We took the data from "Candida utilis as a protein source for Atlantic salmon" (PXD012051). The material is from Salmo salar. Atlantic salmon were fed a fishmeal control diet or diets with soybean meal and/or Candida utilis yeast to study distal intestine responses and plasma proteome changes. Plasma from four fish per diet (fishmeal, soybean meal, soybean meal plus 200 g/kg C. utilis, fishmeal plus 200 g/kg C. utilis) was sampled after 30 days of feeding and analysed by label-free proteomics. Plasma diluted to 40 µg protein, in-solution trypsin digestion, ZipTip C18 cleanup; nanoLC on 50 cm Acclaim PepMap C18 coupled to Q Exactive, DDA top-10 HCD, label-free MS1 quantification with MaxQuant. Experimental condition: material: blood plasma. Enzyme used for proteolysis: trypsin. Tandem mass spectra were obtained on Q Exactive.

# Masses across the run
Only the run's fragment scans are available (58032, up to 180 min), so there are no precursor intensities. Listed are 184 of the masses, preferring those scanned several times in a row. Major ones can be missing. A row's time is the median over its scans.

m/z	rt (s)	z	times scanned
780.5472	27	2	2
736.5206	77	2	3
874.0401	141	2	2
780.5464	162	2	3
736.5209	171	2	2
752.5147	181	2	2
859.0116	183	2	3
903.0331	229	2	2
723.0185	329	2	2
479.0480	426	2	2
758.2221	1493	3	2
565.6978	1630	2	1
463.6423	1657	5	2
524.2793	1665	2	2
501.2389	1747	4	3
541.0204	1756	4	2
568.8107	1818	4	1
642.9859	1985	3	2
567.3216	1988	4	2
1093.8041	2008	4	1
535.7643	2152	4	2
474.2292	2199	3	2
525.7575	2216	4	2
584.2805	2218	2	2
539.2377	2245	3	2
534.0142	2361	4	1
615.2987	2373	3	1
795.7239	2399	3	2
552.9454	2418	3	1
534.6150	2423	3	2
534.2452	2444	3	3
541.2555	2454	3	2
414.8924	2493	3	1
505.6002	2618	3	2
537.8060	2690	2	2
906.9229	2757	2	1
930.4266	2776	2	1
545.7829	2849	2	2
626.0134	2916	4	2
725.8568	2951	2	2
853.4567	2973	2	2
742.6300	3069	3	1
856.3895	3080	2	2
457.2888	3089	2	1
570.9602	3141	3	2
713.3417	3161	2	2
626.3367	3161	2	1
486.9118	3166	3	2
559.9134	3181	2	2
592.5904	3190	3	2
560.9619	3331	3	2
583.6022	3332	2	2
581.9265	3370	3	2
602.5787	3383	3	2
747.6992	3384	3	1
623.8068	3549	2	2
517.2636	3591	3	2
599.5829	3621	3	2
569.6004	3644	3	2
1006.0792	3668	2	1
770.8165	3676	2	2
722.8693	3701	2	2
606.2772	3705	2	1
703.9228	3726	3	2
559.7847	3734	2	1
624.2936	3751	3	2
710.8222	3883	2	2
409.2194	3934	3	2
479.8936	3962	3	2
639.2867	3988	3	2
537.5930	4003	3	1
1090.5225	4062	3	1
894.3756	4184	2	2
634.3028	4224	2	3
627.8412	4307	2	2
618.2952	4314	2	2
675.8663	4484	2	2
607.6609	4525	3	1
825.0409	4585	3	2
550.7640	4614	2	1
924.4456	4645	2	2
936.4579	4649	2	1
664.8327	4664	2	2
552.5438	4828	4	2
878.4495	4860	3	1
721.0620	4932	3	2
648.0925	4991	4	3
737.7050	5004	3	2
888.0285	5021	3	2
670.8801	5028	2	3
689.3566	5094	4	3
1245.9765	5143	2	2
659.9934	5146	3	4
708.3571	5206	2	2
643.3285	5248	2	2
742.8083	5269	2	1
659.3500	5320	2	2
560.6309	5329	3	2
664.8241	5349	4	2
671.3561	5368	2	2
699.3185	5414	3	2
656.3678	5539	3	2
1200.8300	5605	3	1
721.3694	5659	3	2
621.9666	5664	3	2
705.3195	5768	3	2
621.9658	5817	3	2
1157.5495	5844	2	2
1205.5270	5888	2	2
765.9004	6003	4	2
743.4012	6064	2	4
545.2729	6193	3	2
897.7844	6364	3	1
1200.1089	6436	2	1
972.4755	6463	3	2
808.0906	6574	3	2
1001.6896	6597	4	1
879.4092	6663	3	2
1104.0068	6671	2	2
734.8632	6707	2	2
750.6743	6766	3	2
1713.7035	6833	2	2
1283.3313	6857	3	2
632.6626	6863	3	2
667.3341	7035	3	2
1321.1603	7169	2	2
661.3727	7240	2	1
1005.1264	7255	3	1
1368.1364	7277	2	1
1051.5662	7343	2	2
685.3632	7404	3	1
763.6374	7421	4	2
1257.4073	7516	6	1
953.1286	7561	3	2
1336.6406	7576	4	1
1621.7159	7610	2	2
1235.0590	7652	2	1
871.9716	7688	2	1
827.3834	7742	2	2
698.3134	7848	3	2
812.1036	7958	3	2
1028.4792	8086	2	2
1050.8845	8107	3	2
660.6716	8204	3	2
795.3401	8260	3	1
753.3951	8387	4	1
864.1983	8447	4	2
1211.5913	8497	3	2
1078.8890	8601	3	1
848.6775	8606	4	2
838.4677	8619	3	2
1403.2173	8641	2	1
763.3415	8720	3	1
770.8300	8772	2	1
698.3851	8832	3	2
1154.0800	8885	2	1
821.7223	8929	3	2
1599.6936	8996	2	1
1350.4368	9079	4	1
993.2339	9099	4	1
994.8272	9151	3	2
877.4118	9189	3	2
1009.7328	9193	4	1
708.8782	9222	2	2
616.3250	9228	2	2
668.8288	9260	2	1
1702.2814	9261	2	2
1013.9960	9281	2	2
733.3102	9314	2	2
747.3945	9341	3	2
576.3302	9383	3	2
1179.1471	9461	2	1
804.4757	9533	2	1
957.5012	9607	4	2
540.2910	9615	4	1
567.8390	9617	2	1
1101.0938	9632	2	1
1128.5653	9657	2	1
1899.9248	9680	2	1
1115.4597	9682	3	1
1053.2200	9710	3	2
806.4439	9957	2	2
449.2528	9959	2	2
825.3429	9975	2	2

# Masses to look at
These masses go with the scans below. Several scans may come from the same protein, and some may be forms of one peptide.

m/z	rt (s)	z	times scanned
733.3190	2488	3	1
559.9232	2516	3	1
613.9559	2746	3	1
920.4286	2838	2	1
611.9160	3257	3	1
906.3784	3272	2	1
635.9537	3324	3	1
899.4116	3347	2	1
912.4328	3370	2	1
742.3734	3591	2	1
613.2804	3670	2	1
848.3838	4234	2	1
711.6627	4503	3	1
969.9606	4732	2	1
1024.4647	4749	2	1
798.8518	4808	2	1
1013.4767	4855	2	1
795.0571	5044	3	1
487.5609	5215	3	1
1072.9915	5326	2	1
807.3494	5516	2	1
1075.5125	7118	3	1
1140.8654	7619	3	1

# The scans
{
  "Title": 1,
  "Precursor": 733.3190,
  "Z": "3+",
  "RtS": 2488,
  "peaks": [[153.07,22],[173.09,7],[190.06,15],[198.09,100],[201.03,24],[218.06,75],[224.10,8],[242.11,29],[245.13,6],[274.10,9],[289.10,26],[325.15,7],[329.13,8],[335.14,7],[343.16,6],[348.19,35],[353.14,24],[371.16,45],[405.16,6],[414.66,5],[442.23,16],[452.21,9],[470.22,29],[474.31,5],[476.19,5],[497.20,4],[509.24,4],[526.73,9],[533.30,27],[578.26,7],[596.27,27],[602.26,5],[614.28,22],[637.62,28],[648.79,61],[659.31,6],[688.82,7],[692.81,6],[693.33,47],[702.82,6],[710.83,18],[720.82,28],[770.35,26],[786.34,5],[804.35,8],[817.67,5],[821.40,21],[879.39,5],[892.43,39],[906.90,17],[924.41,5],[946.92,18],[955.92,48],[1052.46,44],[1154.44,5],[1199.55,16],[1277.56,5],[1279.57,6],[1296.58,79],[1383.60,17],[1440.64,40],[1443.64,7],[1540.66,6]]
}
Assignments: 190.06: a2; 218.06: b2; 224.10: internal-PGS-H2O; 242.11: internal-PGS; 245.13: internal-PF; 274.10: internal-GSE; 289.10: b3; 329.13: internal-C[+57.0215]AP; 348.19: y4; 371.16: internal-PGSE; 405.16: internal-PFC[+57.0215]; 470.22: internal-PGSEV; 476.19: internal-PFC[+57.0215]A; 526.73: y9(2+); 533.30: y5; 648.79: y11(2+); 693.33: y6; 720.82: y13(2+); 770.35: y14(2+); 821.40: y7; 892.43: y8; 906.90: y17(2+); 946.92: y18-NH3(2+); 1052.46: y9; 1279.57: y11-NH3; 1296.58: y11; 1383.60: y12; 1440.64: y13
ID: GC[+57.0215]APGSEVGSPFC[+57.0215]AQC[+57.0215]K[+57.0215]GSGK
Est. probability: 0.70
Close rivals: something else [0.30]

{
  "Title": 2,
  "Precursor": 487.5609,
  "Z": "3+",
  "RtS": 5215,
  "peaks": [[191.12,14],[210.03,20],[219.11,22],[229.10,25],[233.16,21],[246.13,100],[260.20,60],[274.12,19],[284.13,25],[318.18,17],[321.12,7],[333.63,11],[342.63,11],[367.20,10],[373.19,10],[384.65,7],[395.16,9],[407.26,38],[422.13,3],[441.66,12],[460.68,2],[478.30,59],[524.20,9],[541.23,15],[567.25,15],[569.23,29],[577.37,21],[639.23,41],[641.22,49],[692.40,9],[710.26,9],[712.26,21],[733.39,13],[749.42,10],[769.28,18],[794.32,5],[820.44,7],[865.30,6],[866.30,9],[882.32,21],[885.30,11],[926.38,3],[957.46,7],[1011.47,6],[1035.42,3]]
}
Assignments: 191.12: internal-AF-CO; 219.11: internal-AF; 246.13: a2; 260.20: y2; 274.12: b2; 318.18: internal-VAF; 373.19: b3; 407.26: y3; 478.30: y4; 577.37: y5; 641.22: b5; 692.40: y6; 712.26: b6; 749.42: y7; 769.28: b7; 866.30: b8-H2O
ID: C[+57.0215]LVEDAGDVAFIK plus an aluminium ion in place of three protons (+23.958 Da), site not determined
Est. probability: 0.90

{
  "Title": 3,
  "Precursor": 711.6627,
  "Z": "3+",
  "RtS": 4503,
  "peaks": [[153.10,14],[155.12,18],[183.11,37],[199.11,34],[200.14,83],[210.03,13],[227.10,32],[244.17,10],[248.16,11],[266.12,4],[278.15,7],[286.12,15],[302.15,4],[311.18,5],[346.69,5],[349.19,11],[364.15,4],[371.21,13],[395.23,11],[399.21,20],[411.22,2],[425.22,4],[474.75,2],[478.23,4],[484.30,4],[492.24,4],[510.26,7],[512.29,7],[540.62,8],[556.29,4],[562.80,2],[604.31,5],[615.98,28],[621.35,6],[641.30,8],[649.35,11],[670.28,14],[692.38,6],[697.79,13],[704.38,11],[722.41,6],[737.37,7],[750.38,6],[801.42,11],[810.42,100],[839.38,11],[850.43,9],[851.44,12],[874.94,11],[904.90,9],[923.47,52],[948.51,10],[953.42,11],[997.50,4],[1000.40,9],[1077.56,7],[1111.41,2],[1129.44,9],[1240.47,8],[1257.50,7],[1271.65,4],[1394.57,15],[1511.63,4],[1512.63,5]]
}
Assignments: 200.14: a2; 248.16: y2; 286.12: internal-PMG; 302.15: internal-MGL; 364.15: internal-DFT; 395.23: y3; 399.21: internal-IPMG; 492.24: y4-H2O; 510.26: y4; 512.29: internal-PMGLI; 649.35: internal-PMGLIH; 670.28: y5; 697.79: y11(2+); 839.38: y14(2+); 904.90: y15(2+); 953.42: y16(2+); 1000.40: y8; 1129.44: y9; 1240.47: y10-NH3; 1257.50: y10; 1394.57: y11
ID: NIPMGLIHQETNDC[+57.0215]DFTK
Est. probability: 0.99

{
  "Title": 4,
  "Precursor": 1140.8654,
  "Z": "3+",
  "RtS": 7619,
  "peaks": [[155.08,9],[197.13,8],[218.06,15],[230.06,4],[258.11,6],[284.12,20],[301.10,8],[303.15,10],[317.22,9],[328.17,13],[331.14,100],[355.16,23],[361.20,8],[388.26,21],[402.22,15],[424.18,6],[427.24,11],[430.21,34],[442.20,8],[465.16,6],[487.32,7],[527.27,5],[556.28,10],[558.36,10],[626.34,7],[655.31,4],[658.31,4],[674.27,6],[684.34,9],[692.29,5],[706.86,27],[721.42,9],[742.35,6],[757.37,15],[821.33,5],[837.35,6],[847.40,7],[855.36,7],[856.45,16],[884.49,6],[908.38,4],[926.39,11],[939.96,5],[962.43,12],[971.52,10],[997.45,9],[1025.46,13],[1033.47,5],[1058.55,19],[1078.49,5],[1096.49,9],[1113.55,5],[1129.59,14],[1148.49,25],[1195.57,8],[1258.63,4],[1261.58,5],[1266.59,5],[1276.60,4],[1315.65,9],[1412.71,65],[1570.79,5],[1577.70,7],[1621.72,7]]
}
Assignments: 155.08: internal-PG; 197.13: internal-VP; 218.06: b2; 258.11: internal-EQ; 284.12: internal-PGE; 303.15: a3; 317.22: y3; 328.17: internal-PVM; 331.14: b3; 355.16: internal-APGE; 388.26: y4; 402.22: a4; 427.24: internal-VPVM; 430.21: b4; 442.20: internal-PGEAS; 465.16: internal-YDAD; 487.32: y5; 527.27: b5; 556.28: internal-PVMVE; 558.36: y6; 626.34: b6; 684.34: internal-PVMVEQ; 706.86: y14(2+); 721.42: y7; 757.37: b7; 856.45: b8; 884.49: y8; 971.52: y9; 1058.55: y10; 1113.55: b10; 1129.59: y11; 1258.63: y12; 1276.60: b11; 1315.65: y13; 1412.71: y14; 1577.70: b14
ID: C[+57.0215]GLVPVMVEQYDADLC[+57.0215]SAPGEASSYYAVAVAK
Est. probability: 0.99

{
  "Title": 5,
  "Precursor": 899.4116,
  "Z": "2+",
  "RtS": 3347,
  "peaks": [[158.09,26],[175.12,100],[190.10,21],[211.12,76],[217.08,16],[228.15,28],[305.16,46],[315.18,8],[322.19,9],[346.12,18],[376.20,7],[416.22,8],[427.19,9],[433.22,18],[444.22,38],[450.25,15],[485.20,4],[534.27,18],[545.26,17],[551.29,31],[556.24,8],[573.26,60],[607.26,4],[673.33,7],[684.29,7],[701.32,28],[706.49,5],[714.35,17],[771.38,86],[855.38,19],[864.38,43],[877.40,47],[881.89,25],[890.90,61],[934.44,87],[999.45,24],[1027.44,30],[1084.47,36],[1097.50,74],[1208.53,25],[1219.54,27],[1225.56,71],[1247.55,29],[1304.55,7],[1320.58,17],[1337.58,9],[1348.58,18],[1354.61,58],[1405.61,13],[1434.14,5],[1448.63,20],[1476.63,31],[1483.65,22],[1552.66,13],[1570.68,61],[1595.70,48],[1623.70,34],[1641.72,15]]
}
Assignments: 158.09: y1-NH3; 175.12: y1; 211.12: b2-NH3; 217.08: internal-SE; 228.15: b2; 305.16: y2-NH3; 315.18: b3; 322.19: y2; 346.12: internal-SEE; 376.20: y3-NH3; 416.22: a4; 427.19: b4-NH3; 433.22: y4-NH3; 444.22: b4; 450.25: y4; 485.20: internal-YGYT; 534.27: y5-NH3; 551.29: y5; 556.24: b5-NH3; 573.26: b5; 673.33: a6; 684.29: b6-NH3; 701.32: b6; 714.35: y6; 771.38: y7; 855.38: y14-NH3(2+); 864.38: b7; 890.90: parent-NH3(2+); 934.44: y8; 999.45: a8; 1027.44: b8; 1084.47: b9; 1097.50: y9; 1208.53: y10-NH3; 1225.56: y10; 1320.58: a11; 1337.58: y11-NH3; 1348.58: b11; 1354.61: y11; 1405.61: b12; 1448.63: a13; 1476.63: b13; 1483.65: y12; 1552.66: y13-H2O; 1570.68: y13; 1623.70: b14
ID: ARSEEQYYGYTGAFR
Est. probability: 0.99

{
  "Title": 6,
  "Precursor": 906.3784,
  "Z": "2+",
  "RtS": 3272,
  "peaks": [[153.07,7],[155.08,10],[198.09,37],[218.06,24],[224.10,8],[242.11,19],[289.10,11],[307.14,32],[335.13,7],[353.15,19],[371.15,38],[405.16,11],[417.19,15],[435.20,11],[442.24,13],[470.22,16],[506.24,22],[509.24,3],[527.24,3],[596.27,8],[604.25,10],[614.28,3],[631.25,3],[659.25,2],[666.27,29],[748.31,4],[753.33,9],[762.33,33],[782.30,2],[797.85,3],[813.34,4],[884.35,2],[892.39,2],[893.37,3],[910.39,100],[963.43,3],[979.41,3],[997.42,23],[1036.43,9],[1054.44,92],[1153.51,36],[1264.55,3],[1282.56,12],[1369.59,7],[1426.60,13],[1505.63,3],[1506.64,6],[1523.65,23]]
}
Assignments: 155.08: internal-PG; 218.06: b2; 224.10: internal-PGS-H2O; 242.11: internal-PGS; 289.10: b3; 307.14: y2; 371.15: internal-PGSE; 405.16: internal-PFC[+57.0215]; 417.19: y3-H2O; 435.20: y3; 470.22: internal-PGSEV; 506.24: y4; 527.24: internal-PGSEVG; 604.25: internal-PFC[+57.0215]AQ; 631.25: a7; 659.25: b7; 666.27: y5; 753.33: y14-H2O(2+); 762.33: y14(2+); 797.85: y15(2+); 813.34: y6; 884.35: b10-H2O; 893.37: y7-NH3; 910.39: y7; 979.41: y8-H2O; 997.42: y8; 1036.43: y9-H2O; 1054.44: y9; 1153.51: y10; 1264.55: y11-H2O; 1282.56: y11; 1369.59: y12; 1426.60: y13; 1505.63: b15; 1506.64: y14-NH3; 1523.65: y14
ID: GC[+57.0215]APGSEVGSPFC[+57.0215]AQC[+57.0215]K
Est. probability: 0.99

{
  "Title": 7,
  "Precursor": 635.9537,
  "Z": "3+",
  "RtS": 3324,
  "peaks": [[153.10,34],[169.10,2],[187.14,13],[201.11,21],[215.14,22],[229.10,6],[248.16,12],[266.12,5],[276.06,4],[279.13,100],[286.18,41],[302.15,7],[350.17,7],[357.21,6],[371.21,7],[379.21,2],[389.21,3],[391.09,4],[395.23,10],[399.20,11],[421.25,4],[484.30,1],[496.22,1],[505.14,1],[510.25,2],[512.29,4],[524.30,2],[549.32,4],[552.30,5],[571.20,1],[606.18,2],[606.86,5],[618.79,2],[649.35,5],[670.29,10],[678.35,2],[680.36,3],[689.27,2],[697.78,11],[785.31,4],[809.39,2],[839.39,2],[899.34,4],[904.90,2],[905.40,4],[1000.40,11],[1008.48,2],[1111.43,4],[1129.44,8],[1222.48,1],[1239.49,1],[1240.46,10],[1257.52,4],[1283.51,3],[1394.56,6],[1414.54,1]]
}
Against scan 3, the neutral mass is about 227.13 Da lighter. The peaks in common include that scan's y4, y5, y8, y9, y11, y11(2+), y14(2+) and y15(2+).
Assignments: 201.11: a2; 229.10: b2; 248.16: y2; 302.15: internal-MGL; 371.21: a4; 379.21: internal-IHQ; 389.21: b7(2+); 391.09: internal-DC[+57.0215]D; 395.23: y3; 399.20: b4; 421.25: internal-GLIH; 484.30: a5; 496.22: internal-HQET; 510.25: y4; 512.29: b5; 618.79: b11(2+); 649.35: b6; 670.29: y5; 689.27: y11-NH3(2+); 697.78: y11(2+); 785.31: y6; 839.39: y14(2+); 904.90: y15(2+); 905.40: y15(2+)+i; 1000.40: y8; 1111.43: y9-H2O; 1129.44: y9; 1239.49: y10-H2O; 1240.46: y10-NH3; 1394.56: y11
ID: PMGLIHQETNDC[+57.0215]DFTK
Est. probability: 0.99

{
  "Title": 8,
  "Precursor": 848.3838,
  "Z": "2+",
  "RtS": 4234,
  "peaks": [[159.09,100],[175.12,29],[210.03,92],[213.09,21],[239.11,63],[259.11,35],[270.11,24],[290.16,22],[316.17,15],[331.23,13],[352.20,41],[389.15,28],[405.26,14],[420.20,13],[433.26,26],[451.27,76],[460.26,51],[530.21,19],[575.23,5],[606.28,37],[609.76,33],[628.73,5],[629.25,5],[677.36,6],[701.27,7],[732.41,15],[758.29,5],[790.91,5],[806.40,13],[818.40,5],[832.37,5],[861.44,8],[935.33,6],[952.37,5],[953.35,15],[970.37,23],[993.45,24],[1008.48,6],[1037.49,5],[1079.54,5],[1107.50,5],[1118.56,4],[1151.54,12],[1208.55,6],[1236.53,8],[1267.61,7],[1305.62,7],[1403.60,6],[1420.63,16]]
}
Assignments: 159.09: imm W; 239.11: b2; 270.11: internal-GPD; 352.20: b3; 433.26: b4-H2O; 451.27: b4; 530.21: internal-PESTD; 677.36: b6; 1037.49: b10; 1151.54: b11; 1208.55: b12; 1305.62: b13; 1403.60: b14-NH3; 1420.63: b14
ID: HTIVPESTDGNGPDWA
Est. probability: 0.99

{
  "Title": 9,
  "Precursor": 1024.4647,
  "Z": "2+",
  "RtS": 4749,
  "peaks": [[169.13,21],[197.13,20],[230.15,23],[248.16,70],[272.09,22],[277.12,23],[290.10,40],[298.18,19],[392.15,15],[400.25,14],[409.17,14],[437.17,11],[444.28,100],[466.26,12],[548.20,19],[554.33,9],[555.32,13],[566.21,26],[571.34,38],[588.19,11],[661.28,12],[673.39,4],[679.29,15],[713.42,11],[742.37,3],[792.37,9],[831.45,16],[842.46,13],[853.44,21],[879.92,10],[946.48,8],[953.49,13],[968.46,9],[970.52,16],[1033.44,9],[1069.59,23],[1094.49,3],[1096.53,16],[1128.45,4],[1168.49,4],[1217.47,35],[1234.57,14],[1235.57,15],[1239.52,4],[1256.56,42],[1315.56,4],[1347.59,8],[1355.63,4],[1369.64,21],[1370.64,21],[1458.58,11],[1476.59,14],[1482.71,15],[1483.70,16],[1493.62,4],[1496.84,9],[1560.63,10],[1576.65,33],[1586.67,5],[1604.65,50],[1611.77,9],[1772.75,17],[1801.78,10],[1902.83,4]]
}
Assignments: 169.13: internal-PV-CO; 197.13: internal-PV; 230.15: y2-H2O; 248.16: y2; 272.09: b3-H2O; 277.12: internal-FE; 290.10: b3; 298.18: internal-PVT; 392.15: internal-DFE; 437.17: b4; 444.28: y4; 548.20: b5-H2O; 554.33: y5-H2O; 555.32: y5-NH3; 566.21: b5; 661.28: b6-H2O; 673.39: y6; 679.29: b6; 792.37: b7; 831.45: y8; 879.92: y15(2+); 968.46: y9; 1096.53: y10; 1217.47: b10; 1239.52: y11-NH3; 1256.56: y11; 1369.64: y12; 1370.64: y12+i; 1458.58: b13-H2O; 1476.59: b13; 1482.71: y13; 1483.70: y13+i; 1576.65: a14; 1604.65: b14; 1611.77: y14
ID: SSDFELLC[+57.0215]QDGTTQPVTK with a sodium ion in place of a proton (+21.982 Da) (unlocalised)
Est. probability: 0.90

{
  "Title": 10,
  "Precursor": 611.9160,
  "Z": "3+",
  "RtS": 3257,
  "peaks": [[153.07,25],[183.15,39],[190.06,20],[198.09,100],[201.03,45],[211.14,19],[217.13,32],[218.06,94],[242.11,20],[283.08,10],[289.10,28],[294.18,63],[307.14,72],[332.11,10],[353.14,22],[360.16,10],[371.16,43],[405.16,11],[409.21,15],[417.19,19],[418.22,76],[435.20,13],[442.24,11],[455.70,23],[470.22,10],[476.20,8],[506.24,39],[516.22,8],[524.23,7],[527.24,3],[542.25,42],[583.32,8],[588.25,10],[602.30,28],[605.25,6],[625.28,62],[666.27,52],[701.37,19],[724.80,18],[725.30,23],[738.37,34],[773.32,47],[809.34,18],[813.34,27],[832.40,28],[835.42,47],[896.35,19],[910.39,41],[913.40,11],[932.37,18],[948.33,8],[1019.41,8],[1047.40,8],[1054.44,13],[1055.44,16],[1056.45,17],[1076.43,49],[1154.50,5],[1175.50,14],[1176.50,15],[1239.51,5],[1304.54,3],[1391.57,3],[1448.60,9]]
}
Assignments: no ion series assigned
ID: unidentified

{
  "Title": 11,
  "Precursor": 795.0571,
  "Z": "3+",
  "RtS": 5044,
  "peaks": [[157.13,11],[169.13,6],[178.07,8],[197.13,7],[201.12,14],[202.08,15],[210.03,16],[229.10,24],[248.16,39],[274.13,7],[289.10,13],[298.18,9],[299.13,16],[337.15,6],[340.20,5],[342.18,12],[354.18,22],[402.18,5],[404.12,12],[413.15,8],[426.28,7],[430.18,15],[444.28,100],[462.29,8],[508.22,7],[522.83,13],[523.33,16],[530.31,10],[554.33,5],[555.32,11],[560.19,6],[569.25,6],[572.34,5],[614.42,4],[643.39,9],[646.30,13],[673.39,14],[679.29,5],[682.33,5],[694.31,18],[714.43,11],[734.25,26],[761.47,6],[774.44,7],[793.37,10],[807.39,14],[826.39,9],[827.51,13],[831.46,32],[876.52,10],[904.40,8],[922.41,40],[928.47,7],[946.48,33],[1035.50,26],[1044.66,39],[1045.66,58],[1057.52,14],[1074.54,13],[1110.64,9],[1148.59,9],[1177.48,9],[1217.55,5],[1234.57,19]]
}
Assignments: 169.13: internal-PV-CO; 197.13: internal-PV; 201.12: a2; 248.16: y2; 289.10: internal-C[+57.0215]Q; 298.18: internal-PVT; 404.12: internal-C[+57.0215]QD; 444.28: y4; 554.33: y5-H2O; 555.32: y5-NH3; 572.34: y5; 646.30: b6; 673.39: y6; 774.44: y7; 793.37: b7; 831.46: y8; 904.40: b8-H2O; 922.41: b8; 928.47: y9-H2O; 946.48: y9; 1035.50: b9; 1057.52: y10-NH3; 1074.54: y10; 1148.59: b10; 1217.55: y11-NH3; 1234.57: y11
ID: DLKSSDFELLC[+57.0215]QDGTTQPVTK selected as M+1
Est. probability: 0.99

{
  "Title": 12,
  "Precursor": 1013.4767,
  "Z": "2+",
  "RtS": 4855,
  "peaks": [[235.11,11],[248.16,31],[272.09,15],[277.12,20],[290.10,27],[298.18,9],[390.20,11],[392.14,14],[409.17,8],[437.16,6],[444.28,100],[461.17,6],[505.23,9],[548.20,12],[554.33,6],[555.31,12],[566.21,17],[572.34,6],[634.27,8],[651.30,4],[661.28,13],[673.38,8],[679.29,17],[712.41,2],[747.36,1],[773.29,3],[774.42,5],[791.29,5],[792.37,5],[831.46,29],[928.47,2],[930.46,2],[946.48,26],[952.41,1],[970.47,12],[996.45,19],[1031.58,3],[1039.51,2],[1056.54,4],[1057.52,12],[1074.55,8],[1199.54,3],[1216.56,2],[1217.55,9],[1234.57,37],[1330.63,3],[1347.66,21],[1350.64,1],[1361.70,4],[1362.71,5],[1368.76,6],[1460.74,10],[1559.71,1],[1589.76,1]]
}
Against scan 9, the neutral mass is about 21.98 Da lighter. Shared peaks include that scan's b4, b5, b6, b7, y2, y4, y6 and y8. Moved by the same mass: scan 9's y9 to 946.48, y10 to 1074.55, y11 to 1234.57, y12 to 1347.66, y13 to 1460.74.
Assignments: 248.16: y2; 272.09: b3-H2O; 277.12: internal-FE; 290.10: b3; 298.18: internal-PVT; 390.20: internal-FEL; 392.14: internal-DFE; 409.17: a4; 437.16: b4; 444.28: y4; 505.23: internal-DFEL; 548.20: b5-H2O; 554.33: y5-H2O; 555.31: y5-NH3; 566.21: b5; 572.34: y5; 651.30: a6; 661.28: b6-H2O; 673.38: y6; 679.29: b6; 792.37: b7; 831.46: y8; 928.47: y9-H2O; 946.48: y9; 952.41: b8; 1056.54: y10-H2O; 1057.52: y10-NH3; 1074.55: y10; 1216.56: y11-H2O; 1217.55: y11-NH3; 1234.57: y11; 1330.63: y12-NH3; 1347.66: y12; 1460.74: y13
ID: SSDFELLC[+57.0215]QDGTTQPVTK
Est. probability: 0.99

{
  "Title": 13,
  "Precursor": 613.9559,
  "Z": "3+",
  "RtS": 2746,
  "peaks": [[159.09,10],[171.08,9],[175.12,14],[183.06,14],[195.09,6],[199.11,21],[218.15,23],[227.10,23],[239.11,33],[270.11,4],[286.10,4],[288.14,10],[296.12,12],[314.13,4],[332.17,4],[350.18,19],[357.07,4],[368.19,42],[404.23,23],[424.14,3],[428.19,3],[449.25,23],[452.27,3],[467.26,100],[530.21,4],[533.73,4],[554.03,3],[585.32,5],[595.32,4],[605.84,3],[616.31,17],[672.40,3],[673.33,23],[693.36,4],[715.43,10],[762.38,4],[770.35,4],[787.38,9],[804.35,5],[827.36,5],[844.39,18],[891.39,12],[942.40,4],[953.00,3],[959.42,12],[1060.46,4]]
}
Assignments: 159.09: imm W; 199.11: internal-PE-CO; 218.15: y2; 227.10: internal-PE; 270.11: internal-GPD; 296.12: internal-PES-H2O; 314.13: internal-PES; 350.18: b3-H2O; 368.19: b3; 404.23: y3; 449.25: b4-H2O; 467.26: b4; 530.21: internal-PESTD; 616.31: y5; 673.33: y6; 693.36: b6; 762.38: b7-H2O; 770.35: y7-NH3; 787.38: y7; 827.36: y8-NH3; 844.39: y8; 942.40: y9-NH3; 959.42: y9
ID: H[+15.9949]TIVPESTDGNGPDWAK
Est. probability: 0.45
Close rivals: something else [0.55]

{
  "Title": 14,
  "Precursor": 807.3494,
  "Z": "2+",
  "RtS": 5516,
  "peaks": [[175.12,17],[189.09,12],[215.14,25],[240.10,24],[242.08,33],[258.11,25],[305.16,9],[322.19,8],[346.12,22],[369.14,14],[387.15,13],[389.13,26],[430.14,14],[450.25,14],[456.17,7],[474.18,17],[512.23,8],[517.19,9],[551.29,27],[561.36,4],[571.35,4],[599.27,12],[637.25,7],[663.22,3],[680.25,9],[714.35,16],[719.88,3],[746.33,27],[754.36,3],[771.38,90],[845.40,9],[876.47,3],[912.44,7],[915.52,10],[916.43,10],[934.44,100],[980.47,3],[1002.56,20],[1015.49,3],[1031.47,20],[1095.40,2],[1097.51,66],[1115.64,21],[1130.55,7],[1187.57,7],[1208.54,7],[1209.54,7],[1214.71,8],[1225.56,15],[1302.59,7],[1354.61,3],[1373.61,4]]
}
Relative to scan 5, this peptide measures about 184.12 Da lighter. The peaks in common include that scan's y4, y5, y6, y7, y8, y9, y10 and y11. Shifted by that mass: that scan's b5 to 389.13 (b3 here), b6 to 517.19 (b4 here), b7 to 680.25 (b5 here).
Assignments: 175.12: y1; 240.10: internal-EQ-H2O; 242.08: b2-H2O; 258.11: internal-EQ; 305.16: y2-NH3; 322.19: y2; 369.14: internal-EEQ-H2O; 387.15: internal-EEQ; 389.13: b3; 450.25: y4; 517.19: b4; 551.29: y5; 663.22: b5-NH3; 680.25: b5; 714.35: y6; 754.36: y7-NH3; 771.38: y7; 916.43: y8-H2O; 934.44: y8; 1097.51: y9; 1208.54: y10-NH3; 1209.54: y10-NH3+i; 1225.56: y10; 1354.61: y11
ID: [+43.0058]-SEEQYYGYTGAFR
Est. probability: 0.90

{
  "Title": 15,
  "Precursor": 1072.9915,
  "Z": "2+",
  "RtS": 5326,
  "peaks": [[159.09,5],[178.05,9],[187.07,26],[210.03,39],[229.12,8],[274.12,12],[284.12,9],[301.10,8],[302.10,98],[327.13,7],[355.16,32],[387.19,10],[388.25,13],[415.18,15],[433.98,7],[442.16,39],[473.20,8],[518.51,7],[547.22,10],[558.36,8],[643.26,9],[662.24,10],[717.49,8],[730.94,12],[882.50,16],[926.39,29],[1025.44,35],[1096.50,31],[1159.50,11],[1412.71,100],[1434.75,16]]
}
Against scan 4, the neutral mass is about 1275.61 Da lighter. Shared peaks include scan 4's y4, y6 and y14. Moved by the same mass: that scan's b14 to 302.10 (b3 here).
Assignments: 187.07: b2; 229.12: internal-DL; 274.12: internal-LC[+57.0215]; 284.12: internal-PGE; 302.10: b3; 327.13: internal-YY; 355.16: internal-APGE; 388.25: y4; 415.18: b4; 558.36: y6; 662.24: b6; 1412.71: y14
ID: DADLC[+57.0215]SAPGEASSYYAVAVAK
Est. probability: 0.90

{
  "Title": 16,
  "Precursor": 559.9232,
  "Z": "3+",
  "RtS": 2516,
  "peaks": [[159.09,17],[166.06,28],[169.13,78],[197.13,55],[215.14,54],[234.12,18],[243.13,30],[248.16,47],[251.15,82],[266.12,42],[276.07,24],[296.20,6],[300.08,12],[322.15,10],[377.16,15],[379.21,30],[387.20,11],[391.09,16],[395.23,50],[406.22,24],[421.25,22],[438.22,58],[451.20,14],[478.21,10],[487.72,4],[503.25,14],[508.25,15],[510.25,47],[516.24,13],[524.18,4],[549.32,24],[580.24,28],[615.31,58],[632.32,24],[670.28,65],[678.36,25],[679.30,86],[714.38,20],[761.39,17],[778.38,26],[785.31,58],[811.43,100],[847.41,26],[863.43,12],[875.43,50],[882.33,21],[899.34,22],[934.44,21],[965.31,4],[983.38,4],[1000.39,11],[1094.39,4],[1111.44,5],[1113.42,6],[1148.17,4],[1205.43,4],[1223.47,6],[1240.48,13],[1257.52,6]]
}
Against scan 7, this peptide measures about 228.09 Da lighter. Shared peaks include scan 7's y2, y3, y4, y5, y6 and y8. Shifted by that mass: that scan's b6 to 421.25 (b4 here).
Assignments: 248.16: y2; 379.21: internal-IHQ; 391.09: internal-DC[+57.0215]D; 395.23: y3; 421.25: b4; 438.22: b8-H2O(2+); 508.25: internal-IHQE; 510.25: y4; 524.18: internal-C[+57.0215]DFT; 549.32: b5; 670.28: y5; 678.36: b6; 761.39: b7-H2O; 785.31: y6; 875.43: b8-H2O; 882.33: y7-NH3; 899.34: y7; 983.38: y8-NH3; 1000.39: y8; 1111.44: y9-H2O; 1240.48: y10-NH3; 1257.52: y10
ID: GLIHQETNDC[+57.0215]DFTK
Est. probability: 0.99

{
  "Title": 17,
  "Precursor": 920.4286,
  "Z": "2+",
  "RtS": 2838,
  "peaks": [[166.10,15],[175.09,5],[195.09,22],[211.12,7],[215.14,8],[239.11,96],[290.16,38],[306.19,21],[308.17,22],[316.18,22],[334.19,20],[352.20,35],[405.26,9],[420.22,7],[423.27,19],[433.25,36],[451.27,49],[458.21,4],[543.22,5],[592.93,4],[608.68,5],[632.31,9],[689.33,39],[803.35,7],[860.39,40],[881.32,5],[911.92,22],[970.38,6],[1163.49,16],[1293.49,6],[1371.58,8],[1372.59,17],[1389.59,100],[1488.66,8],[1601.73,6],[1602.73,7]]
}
Compared with scan 8, this peptide measures about 144.09 Da heavier. Shared peaks include that scan's b2, b3 and b4.
Assignments: 211.12: a2; 215.14: internal-TI; 239.11: b2; 334.19: b3-H2O; 352.20: b3; 420.22: y3; 423.27: a4; 433.25: b4-H2O; 451.27: b4; 632.31: y5; 689.33: y6; 803.35: b15-NH3(2+); 860.39: y8; 911.92: parent-NH3(2+); 1163.49: y11; 1371.58: y13-H2O; 1389.59: y13; 1488.66: y14; 1601.73: y15; 1602.73: y15+i
ID: HTIVPESTDGNGPDW[+15.9949]AK
Est. probability: 0.70
Close rivals: something else [0.30]

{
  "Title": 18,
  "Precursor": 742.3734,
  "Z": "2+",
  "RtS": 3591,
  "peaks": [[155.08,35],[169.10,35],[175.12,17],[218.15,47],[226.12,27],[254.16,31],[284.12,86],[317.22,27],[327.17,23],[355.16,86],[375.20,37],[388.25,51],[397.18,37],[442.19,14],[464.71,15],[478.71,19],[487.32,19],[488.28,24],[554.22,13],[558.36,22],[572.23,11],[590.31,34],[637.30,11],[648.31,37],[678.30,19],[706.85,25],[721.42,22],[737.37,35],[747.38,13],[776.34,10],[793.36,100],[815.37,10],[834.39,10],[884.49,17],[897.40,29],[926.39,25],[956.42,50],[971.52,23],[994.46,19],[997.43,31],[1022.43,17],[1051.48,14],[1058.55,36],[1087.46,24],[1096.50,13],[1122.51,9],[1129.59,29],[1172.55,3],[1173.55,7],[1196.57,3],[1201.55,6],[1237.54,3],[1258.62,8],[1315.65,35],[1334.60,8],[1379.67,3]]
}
Relative to scan 4, this peptide measures about 1936.84 Da lighter. The peaks in common include scan 4's y6, y7, y8, y9, y10, y11, y13 and y14(2+).
Assignments: 155.08: internal-PG; 169.10: b2; 218.15: y2; 226.12: b3; 284.12: internal-PGE; 317.22: y3; 327.17: a4; 355.16: b4; 388.25: y4; 442.19: internal-PGEAS; 487.32: y5; 558.36: y6; 706.85: y14(2+); 721.42: y7; 884.49: y8; 926.39: b9; 971.52: y9; 997.43: b10; 1058.55: y10; 1096.50: b11; 1129.59: y11; 1315.65: y13
ID: APGEASSYYAVAVAK
Est. probability: 0.99

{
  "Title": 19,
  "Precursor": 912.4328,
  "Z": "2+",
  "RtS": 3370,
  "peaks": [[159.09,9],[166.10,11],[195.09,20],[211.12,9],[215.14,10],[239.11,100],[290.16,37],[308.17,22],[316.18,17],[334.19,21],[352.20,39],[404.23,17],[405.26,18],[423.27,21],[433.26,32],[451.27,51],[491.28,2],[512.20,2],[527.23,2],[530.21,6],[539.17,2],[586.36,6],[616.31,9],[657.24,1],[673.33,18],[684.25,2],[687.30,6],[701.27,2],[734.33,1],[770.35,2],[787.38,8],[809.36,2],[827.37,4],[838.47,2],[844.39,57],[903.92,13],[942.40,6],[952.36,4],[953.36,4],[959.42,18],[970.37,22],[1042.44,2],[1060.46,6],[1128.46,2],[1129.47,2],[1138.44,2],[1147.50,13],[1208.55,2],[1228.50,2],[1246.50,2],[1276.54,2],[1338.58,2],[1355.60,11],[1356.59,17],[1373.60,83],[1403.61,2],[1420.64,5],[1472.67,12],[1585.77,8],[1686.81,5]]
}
Relative to scan 8, this peptide measures about 128.10 Da heavier. Recurring here: scan 8's b2, b3, b4, b12 and b14.
Assignments: 159.09: imm W; 211.12: a2; 215.14: internal-TI; 239.11: b2; 334.19: b3-H2O; 352.20: b3; 404.23: y3; 423.27: a4; 433.26: b4-H2O; 451.27: b4; 530.21: internal-PESTD; 616.31: y5; 673.33: y6; 687.30: y13(2+); 770.35: y7-NH3; 787.38: y7; 827.37: y8-NH3; 844.39: y8; 903.92: parent-NH3(2+); 942.40: y9-NH3; 959.42: y9; 1060.46: y10; 1147.50: y11; 1208.55: b12; 1276.54: y12; 1373.60: y13; 1403.61: b14-NH3; 1420.64: b14; 1472.67: y14; 1686.81: y16
ID: HTIVPESTDGNGPDWAK
Est. probability: 0.99

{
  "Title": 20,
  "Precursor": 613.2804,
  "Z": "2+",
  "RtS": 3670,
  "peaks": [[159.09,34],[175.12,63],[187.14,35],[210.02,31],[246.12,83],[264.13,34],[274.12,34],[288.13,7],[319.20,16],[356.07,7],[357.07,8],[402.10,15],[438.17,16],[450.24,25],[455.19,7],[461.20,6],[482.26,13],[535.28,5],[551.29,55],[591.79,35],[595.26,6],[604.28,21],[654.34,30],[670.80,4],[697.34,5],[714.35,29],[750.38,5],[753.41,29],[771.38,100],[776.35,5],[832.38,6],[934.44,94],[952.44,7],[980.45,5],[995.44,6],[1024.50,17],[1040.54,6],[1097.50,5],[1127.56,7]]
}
Compared with scan 5, the neutral mass is about 572.26 Da lighter. Recurring here: scan 5's y1, y4, y5, y6, y7, y8 and y9.
Assignments: 175.12: y1; 264.13: a2; 274.12: b2-H2O; 438.17: b3-NH3; 450.24: y4; 455.19: b3; 551.29: y5; 604.28: parent-H2O(2+); 697.34: y6-NH3; 714.35: y6; 771.38: y7; 934.44: y8; 1097.50: y9
ID: QYYGYTGAFR
Est. probability: 0.90

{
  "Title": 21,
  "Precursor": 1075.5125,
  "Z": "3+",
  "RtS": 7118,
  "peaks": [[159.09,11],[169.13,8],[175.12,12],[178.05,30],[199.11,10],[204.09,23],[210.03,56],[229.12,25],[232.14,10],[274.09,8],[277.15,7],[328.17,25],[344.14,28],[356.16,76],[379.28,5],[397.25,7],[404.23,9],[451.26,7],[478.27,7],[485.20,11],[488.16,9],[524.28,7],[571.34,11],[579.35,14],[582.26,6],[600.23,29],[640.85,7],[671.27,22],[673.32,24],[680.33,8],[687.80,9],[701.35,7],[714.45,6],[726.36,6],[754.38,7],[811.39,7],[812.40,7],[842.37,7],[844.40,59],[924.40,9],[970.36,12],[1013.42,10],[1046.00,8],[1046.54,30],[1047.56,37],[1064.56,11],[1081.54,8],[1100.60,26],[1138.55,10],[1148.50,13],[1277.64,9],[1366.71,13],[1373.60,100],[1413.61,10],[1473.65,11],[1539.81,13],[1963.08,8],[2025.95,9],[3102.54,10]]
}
Assignments: 159.09: imm W; 229.12: internal-VE; 328.17: a3; 344.14: internal-VED; 356.16: b3; 404.23: y3; 451.26: internal-HTIV; 485.20: b4; 600.23: b5; 671.27: b6; 673.32: y6; 701.35: b13(2+); 811.39: b15-H2O(2+); 844.40: y8; 1013.42: b10; 1277.64: y24(2+); 1373.60: y13
ID: C[+39.9949]LVEDAGDVAFIKHTIVPESTDGNGPDWAK
Est. probability: 0.40
Close rivals: something else [0.60]

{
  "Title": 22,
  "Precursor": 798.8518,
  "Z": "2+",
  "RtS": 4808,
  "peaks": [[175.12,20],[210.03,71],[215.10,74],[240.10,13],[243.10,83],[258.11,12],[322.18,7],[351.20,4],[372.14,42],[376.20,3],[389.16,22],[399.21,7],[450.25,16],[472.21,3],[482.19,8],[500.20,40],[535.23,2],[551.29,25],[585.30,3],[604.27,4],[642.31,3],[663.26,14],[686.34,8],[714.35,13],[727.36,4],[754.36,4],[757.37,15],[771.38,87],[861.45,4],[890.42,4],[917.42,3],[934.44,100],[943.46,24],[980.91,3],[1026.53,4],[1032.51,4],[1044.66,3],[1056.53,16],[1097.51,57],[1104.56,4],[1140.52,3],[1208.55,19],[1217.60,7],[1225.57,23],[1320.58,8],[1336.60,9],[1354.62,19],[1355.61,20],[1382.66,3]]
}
Against scan 14, this peptide measures about 17.00 Da lighter. Shared peaks include that scan's y4, y5, y6, y7, y8, y9, y10 and y11. Shifted by that mass: scan 14's b3 to 372.14, b4 to 500.20, b5 to 663.26.
Assignments: 175.12: y1; 215.10: a2; 240.10: internal-EQ-H2O; 243.10: b2; 258.11: internal-EQ; 322.18: y2; 372.14: b3; 376.20: y3-NH3; 450.25: y4; 472.21: a4; 482.19: b4-H2O; 500.20: b4; 551.29: y5; 604.27: y10-H2O(2+); 663.26: b5; 714.35: y6; 754.36: y7-NH3; 771.38: y7; 917.42: y8-NH3; 934.44: y8; 1097.51: y9; 1208.55: y10-NH3; 1225.57: y10; 1336.60: y11-H2O; 1354.62: y11
ID: [+26.0157]-SEEQYYGYTGAFR
Est. probability: 0.85
Close rivals: something else [0.15]

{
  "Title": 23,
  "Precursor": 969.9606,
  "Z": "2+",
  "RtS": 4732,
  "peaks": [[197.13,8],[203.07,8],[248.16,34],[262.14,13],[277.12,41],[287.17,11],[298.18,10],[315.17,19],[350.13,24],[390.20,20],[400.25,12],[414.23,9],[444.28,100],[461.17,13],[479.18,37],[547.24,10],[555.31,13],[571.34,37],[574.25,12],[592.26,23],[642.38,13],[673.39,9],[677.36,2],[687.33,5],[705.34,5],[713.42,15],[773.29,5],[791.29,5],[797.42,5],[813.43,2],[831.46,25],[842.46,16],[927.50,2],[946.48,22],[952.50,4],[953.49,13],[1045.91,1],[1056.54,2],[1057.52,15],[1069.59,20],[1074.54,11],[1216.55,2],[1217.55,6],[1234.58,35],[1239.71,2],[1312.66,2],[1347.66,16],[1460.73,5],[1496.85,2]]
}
Against scan 12, the neutral mass is about 87.03 Da lighter. The peaks in common include that scan's y4, y6, y8, y9, y10, y11, y12 and y13. Shifted by that mass: that scan's b3 to 203.07 (b2 here), b4 to 350.13 (b3 here), b5 to 479.18 (b4 here), b6 to 592.26 (b5 here), b7 to 705.34 (b6 here).
Assignments: 197.13: internal-PV; 203.07: b2; 248.16: y2; 277.12: internal-FE; 298.18: internal-PVT; 350.13: b3; 390.20: internal-FEL; 444.28: y4; 461.17: b4-H2O; 479.18: b4; 555.31: y5-NH3; 574.25: b5-H2O; 592.26: b5; 673.39: y6; 687.33: b6-H2O; 705.34: b6; 831.46: y8; 946.48: y9; 1056.54: y10-H2O; 1057.52: y10-NH3; 1074.54: y10; 1216.55: y11-H2O; 1217.55: y11-NH3; 1234.58: y11; 1347.66: y12; 1460.73: y13
ID: SDFELLC[+57.0215]QDGTTQPVTK
Est. probability: 0.99

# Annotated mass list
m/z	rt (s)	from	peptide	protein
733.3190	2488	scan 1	GC[+57.0215]APGSEVGSPFC[+57.0215]AQC[+57.0215]K[+57.0215]GSGK (uncertain)	tf1 (or a close relative), if the peptide is right
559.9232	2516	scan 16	GLIHQETNDC[+57.0215]DFTK	tf1 (or a close relative)
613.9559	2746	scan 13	H[+15.9949]TIVPESTDGNGPDWAK (only a guess)	tf1 (or a close relative), if the peptide is right
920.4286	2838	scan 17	HTIVPESTDGNGPDW[+15.9949]AK (uncertain)	tf1 (or a close relative), if the peptide is right
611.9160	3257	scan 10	no label	-
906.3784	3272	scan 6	GC[+57.0215]APGSEVGSPFC[+57.0215]AQC[+57.0215]K	tf1 (or a close relative)
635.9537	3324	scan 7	PMGLIHQETNDC[+57.0215]DFTK	tf1 (or a close relative)
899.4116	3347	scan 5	ARSEEQYYGYTGAFR	tf1 (or a close relative)
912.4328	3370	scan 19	HTIVPESTDGNGPDWAK	tf1 (or a close relative)
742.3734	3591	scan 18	APGEASSYYAVAVAK	tf1 (or a close relative)
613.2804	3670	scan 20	QYYGYTGAFR	tf1 (or a close relative)
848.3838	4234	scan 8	HTIVPESTDGNGPDWA	tf1 (or a close relative)
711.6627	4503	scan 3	NIPMGLIHQETNDC[+57.0215]DFTK	tf1 (or a close relative)
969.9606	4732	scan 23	SDFELLC[+57.0215]QDGTTQPVTK	tf1 (or a close relative)
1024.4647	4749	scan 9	SSDFELLC[+57.0215]QDGTTQPVTK, carrying a sodium ion in place of a proton (+21.982 Da) at an undetermined site	tf1 (or a close relative)
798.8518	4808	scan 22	[+26.0157]-SEEQYYGYTGAFR	tf1 (or a close relative)
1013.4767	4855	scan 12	SSDFELLC[+57.0215]QDGTTQPVTK	tf1 (or a close relative)
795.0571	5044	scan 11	DLKSSDFELLC[+57.0215]QDGTTQPVTK selected as M+1	tf1 (or a close relative)
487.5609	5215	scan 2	C[+57.0215]LVEDAGDVAFIK and an aluminium ion in place of three protons (+23.958 Da), position not fixed by the fragments	tf1 (or a close relative)
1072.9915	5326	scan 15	DADLC[+57.0215]SAPGEASSYYAVAVAK	tf1 (or a close relative)
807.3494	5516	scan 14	[+43.0058]-SEEQYYGYTGAFR	tf1 (or a close relative)
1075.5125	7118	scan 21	C[+39.9949]LVEDAGDVAFIKHTIVPESTDGNGPDWAK (only a guess)	tf1 (or a close relative), if the peptide is right
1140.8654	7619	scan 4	C[+57.0215]GLVPVMVEQYDADLC[+57.0215]SAPGEASSYYAVAVAK	tf1 (or a close relative)

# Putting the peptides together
- Scans 2, 3, 4, 5, 6, 7, 8, 9, 11, 12, 14, 15, 16, 18, 19, 20, 22 and 23: 16 peptides of Serotransferrin-1 (tf1, P80426). These scans cover residues 404-435, 462-479, 484-500 and 514-579 of its 690 residues. Each could also come from a close relative. Scans 1, 13, 17 and 21 may belong here too.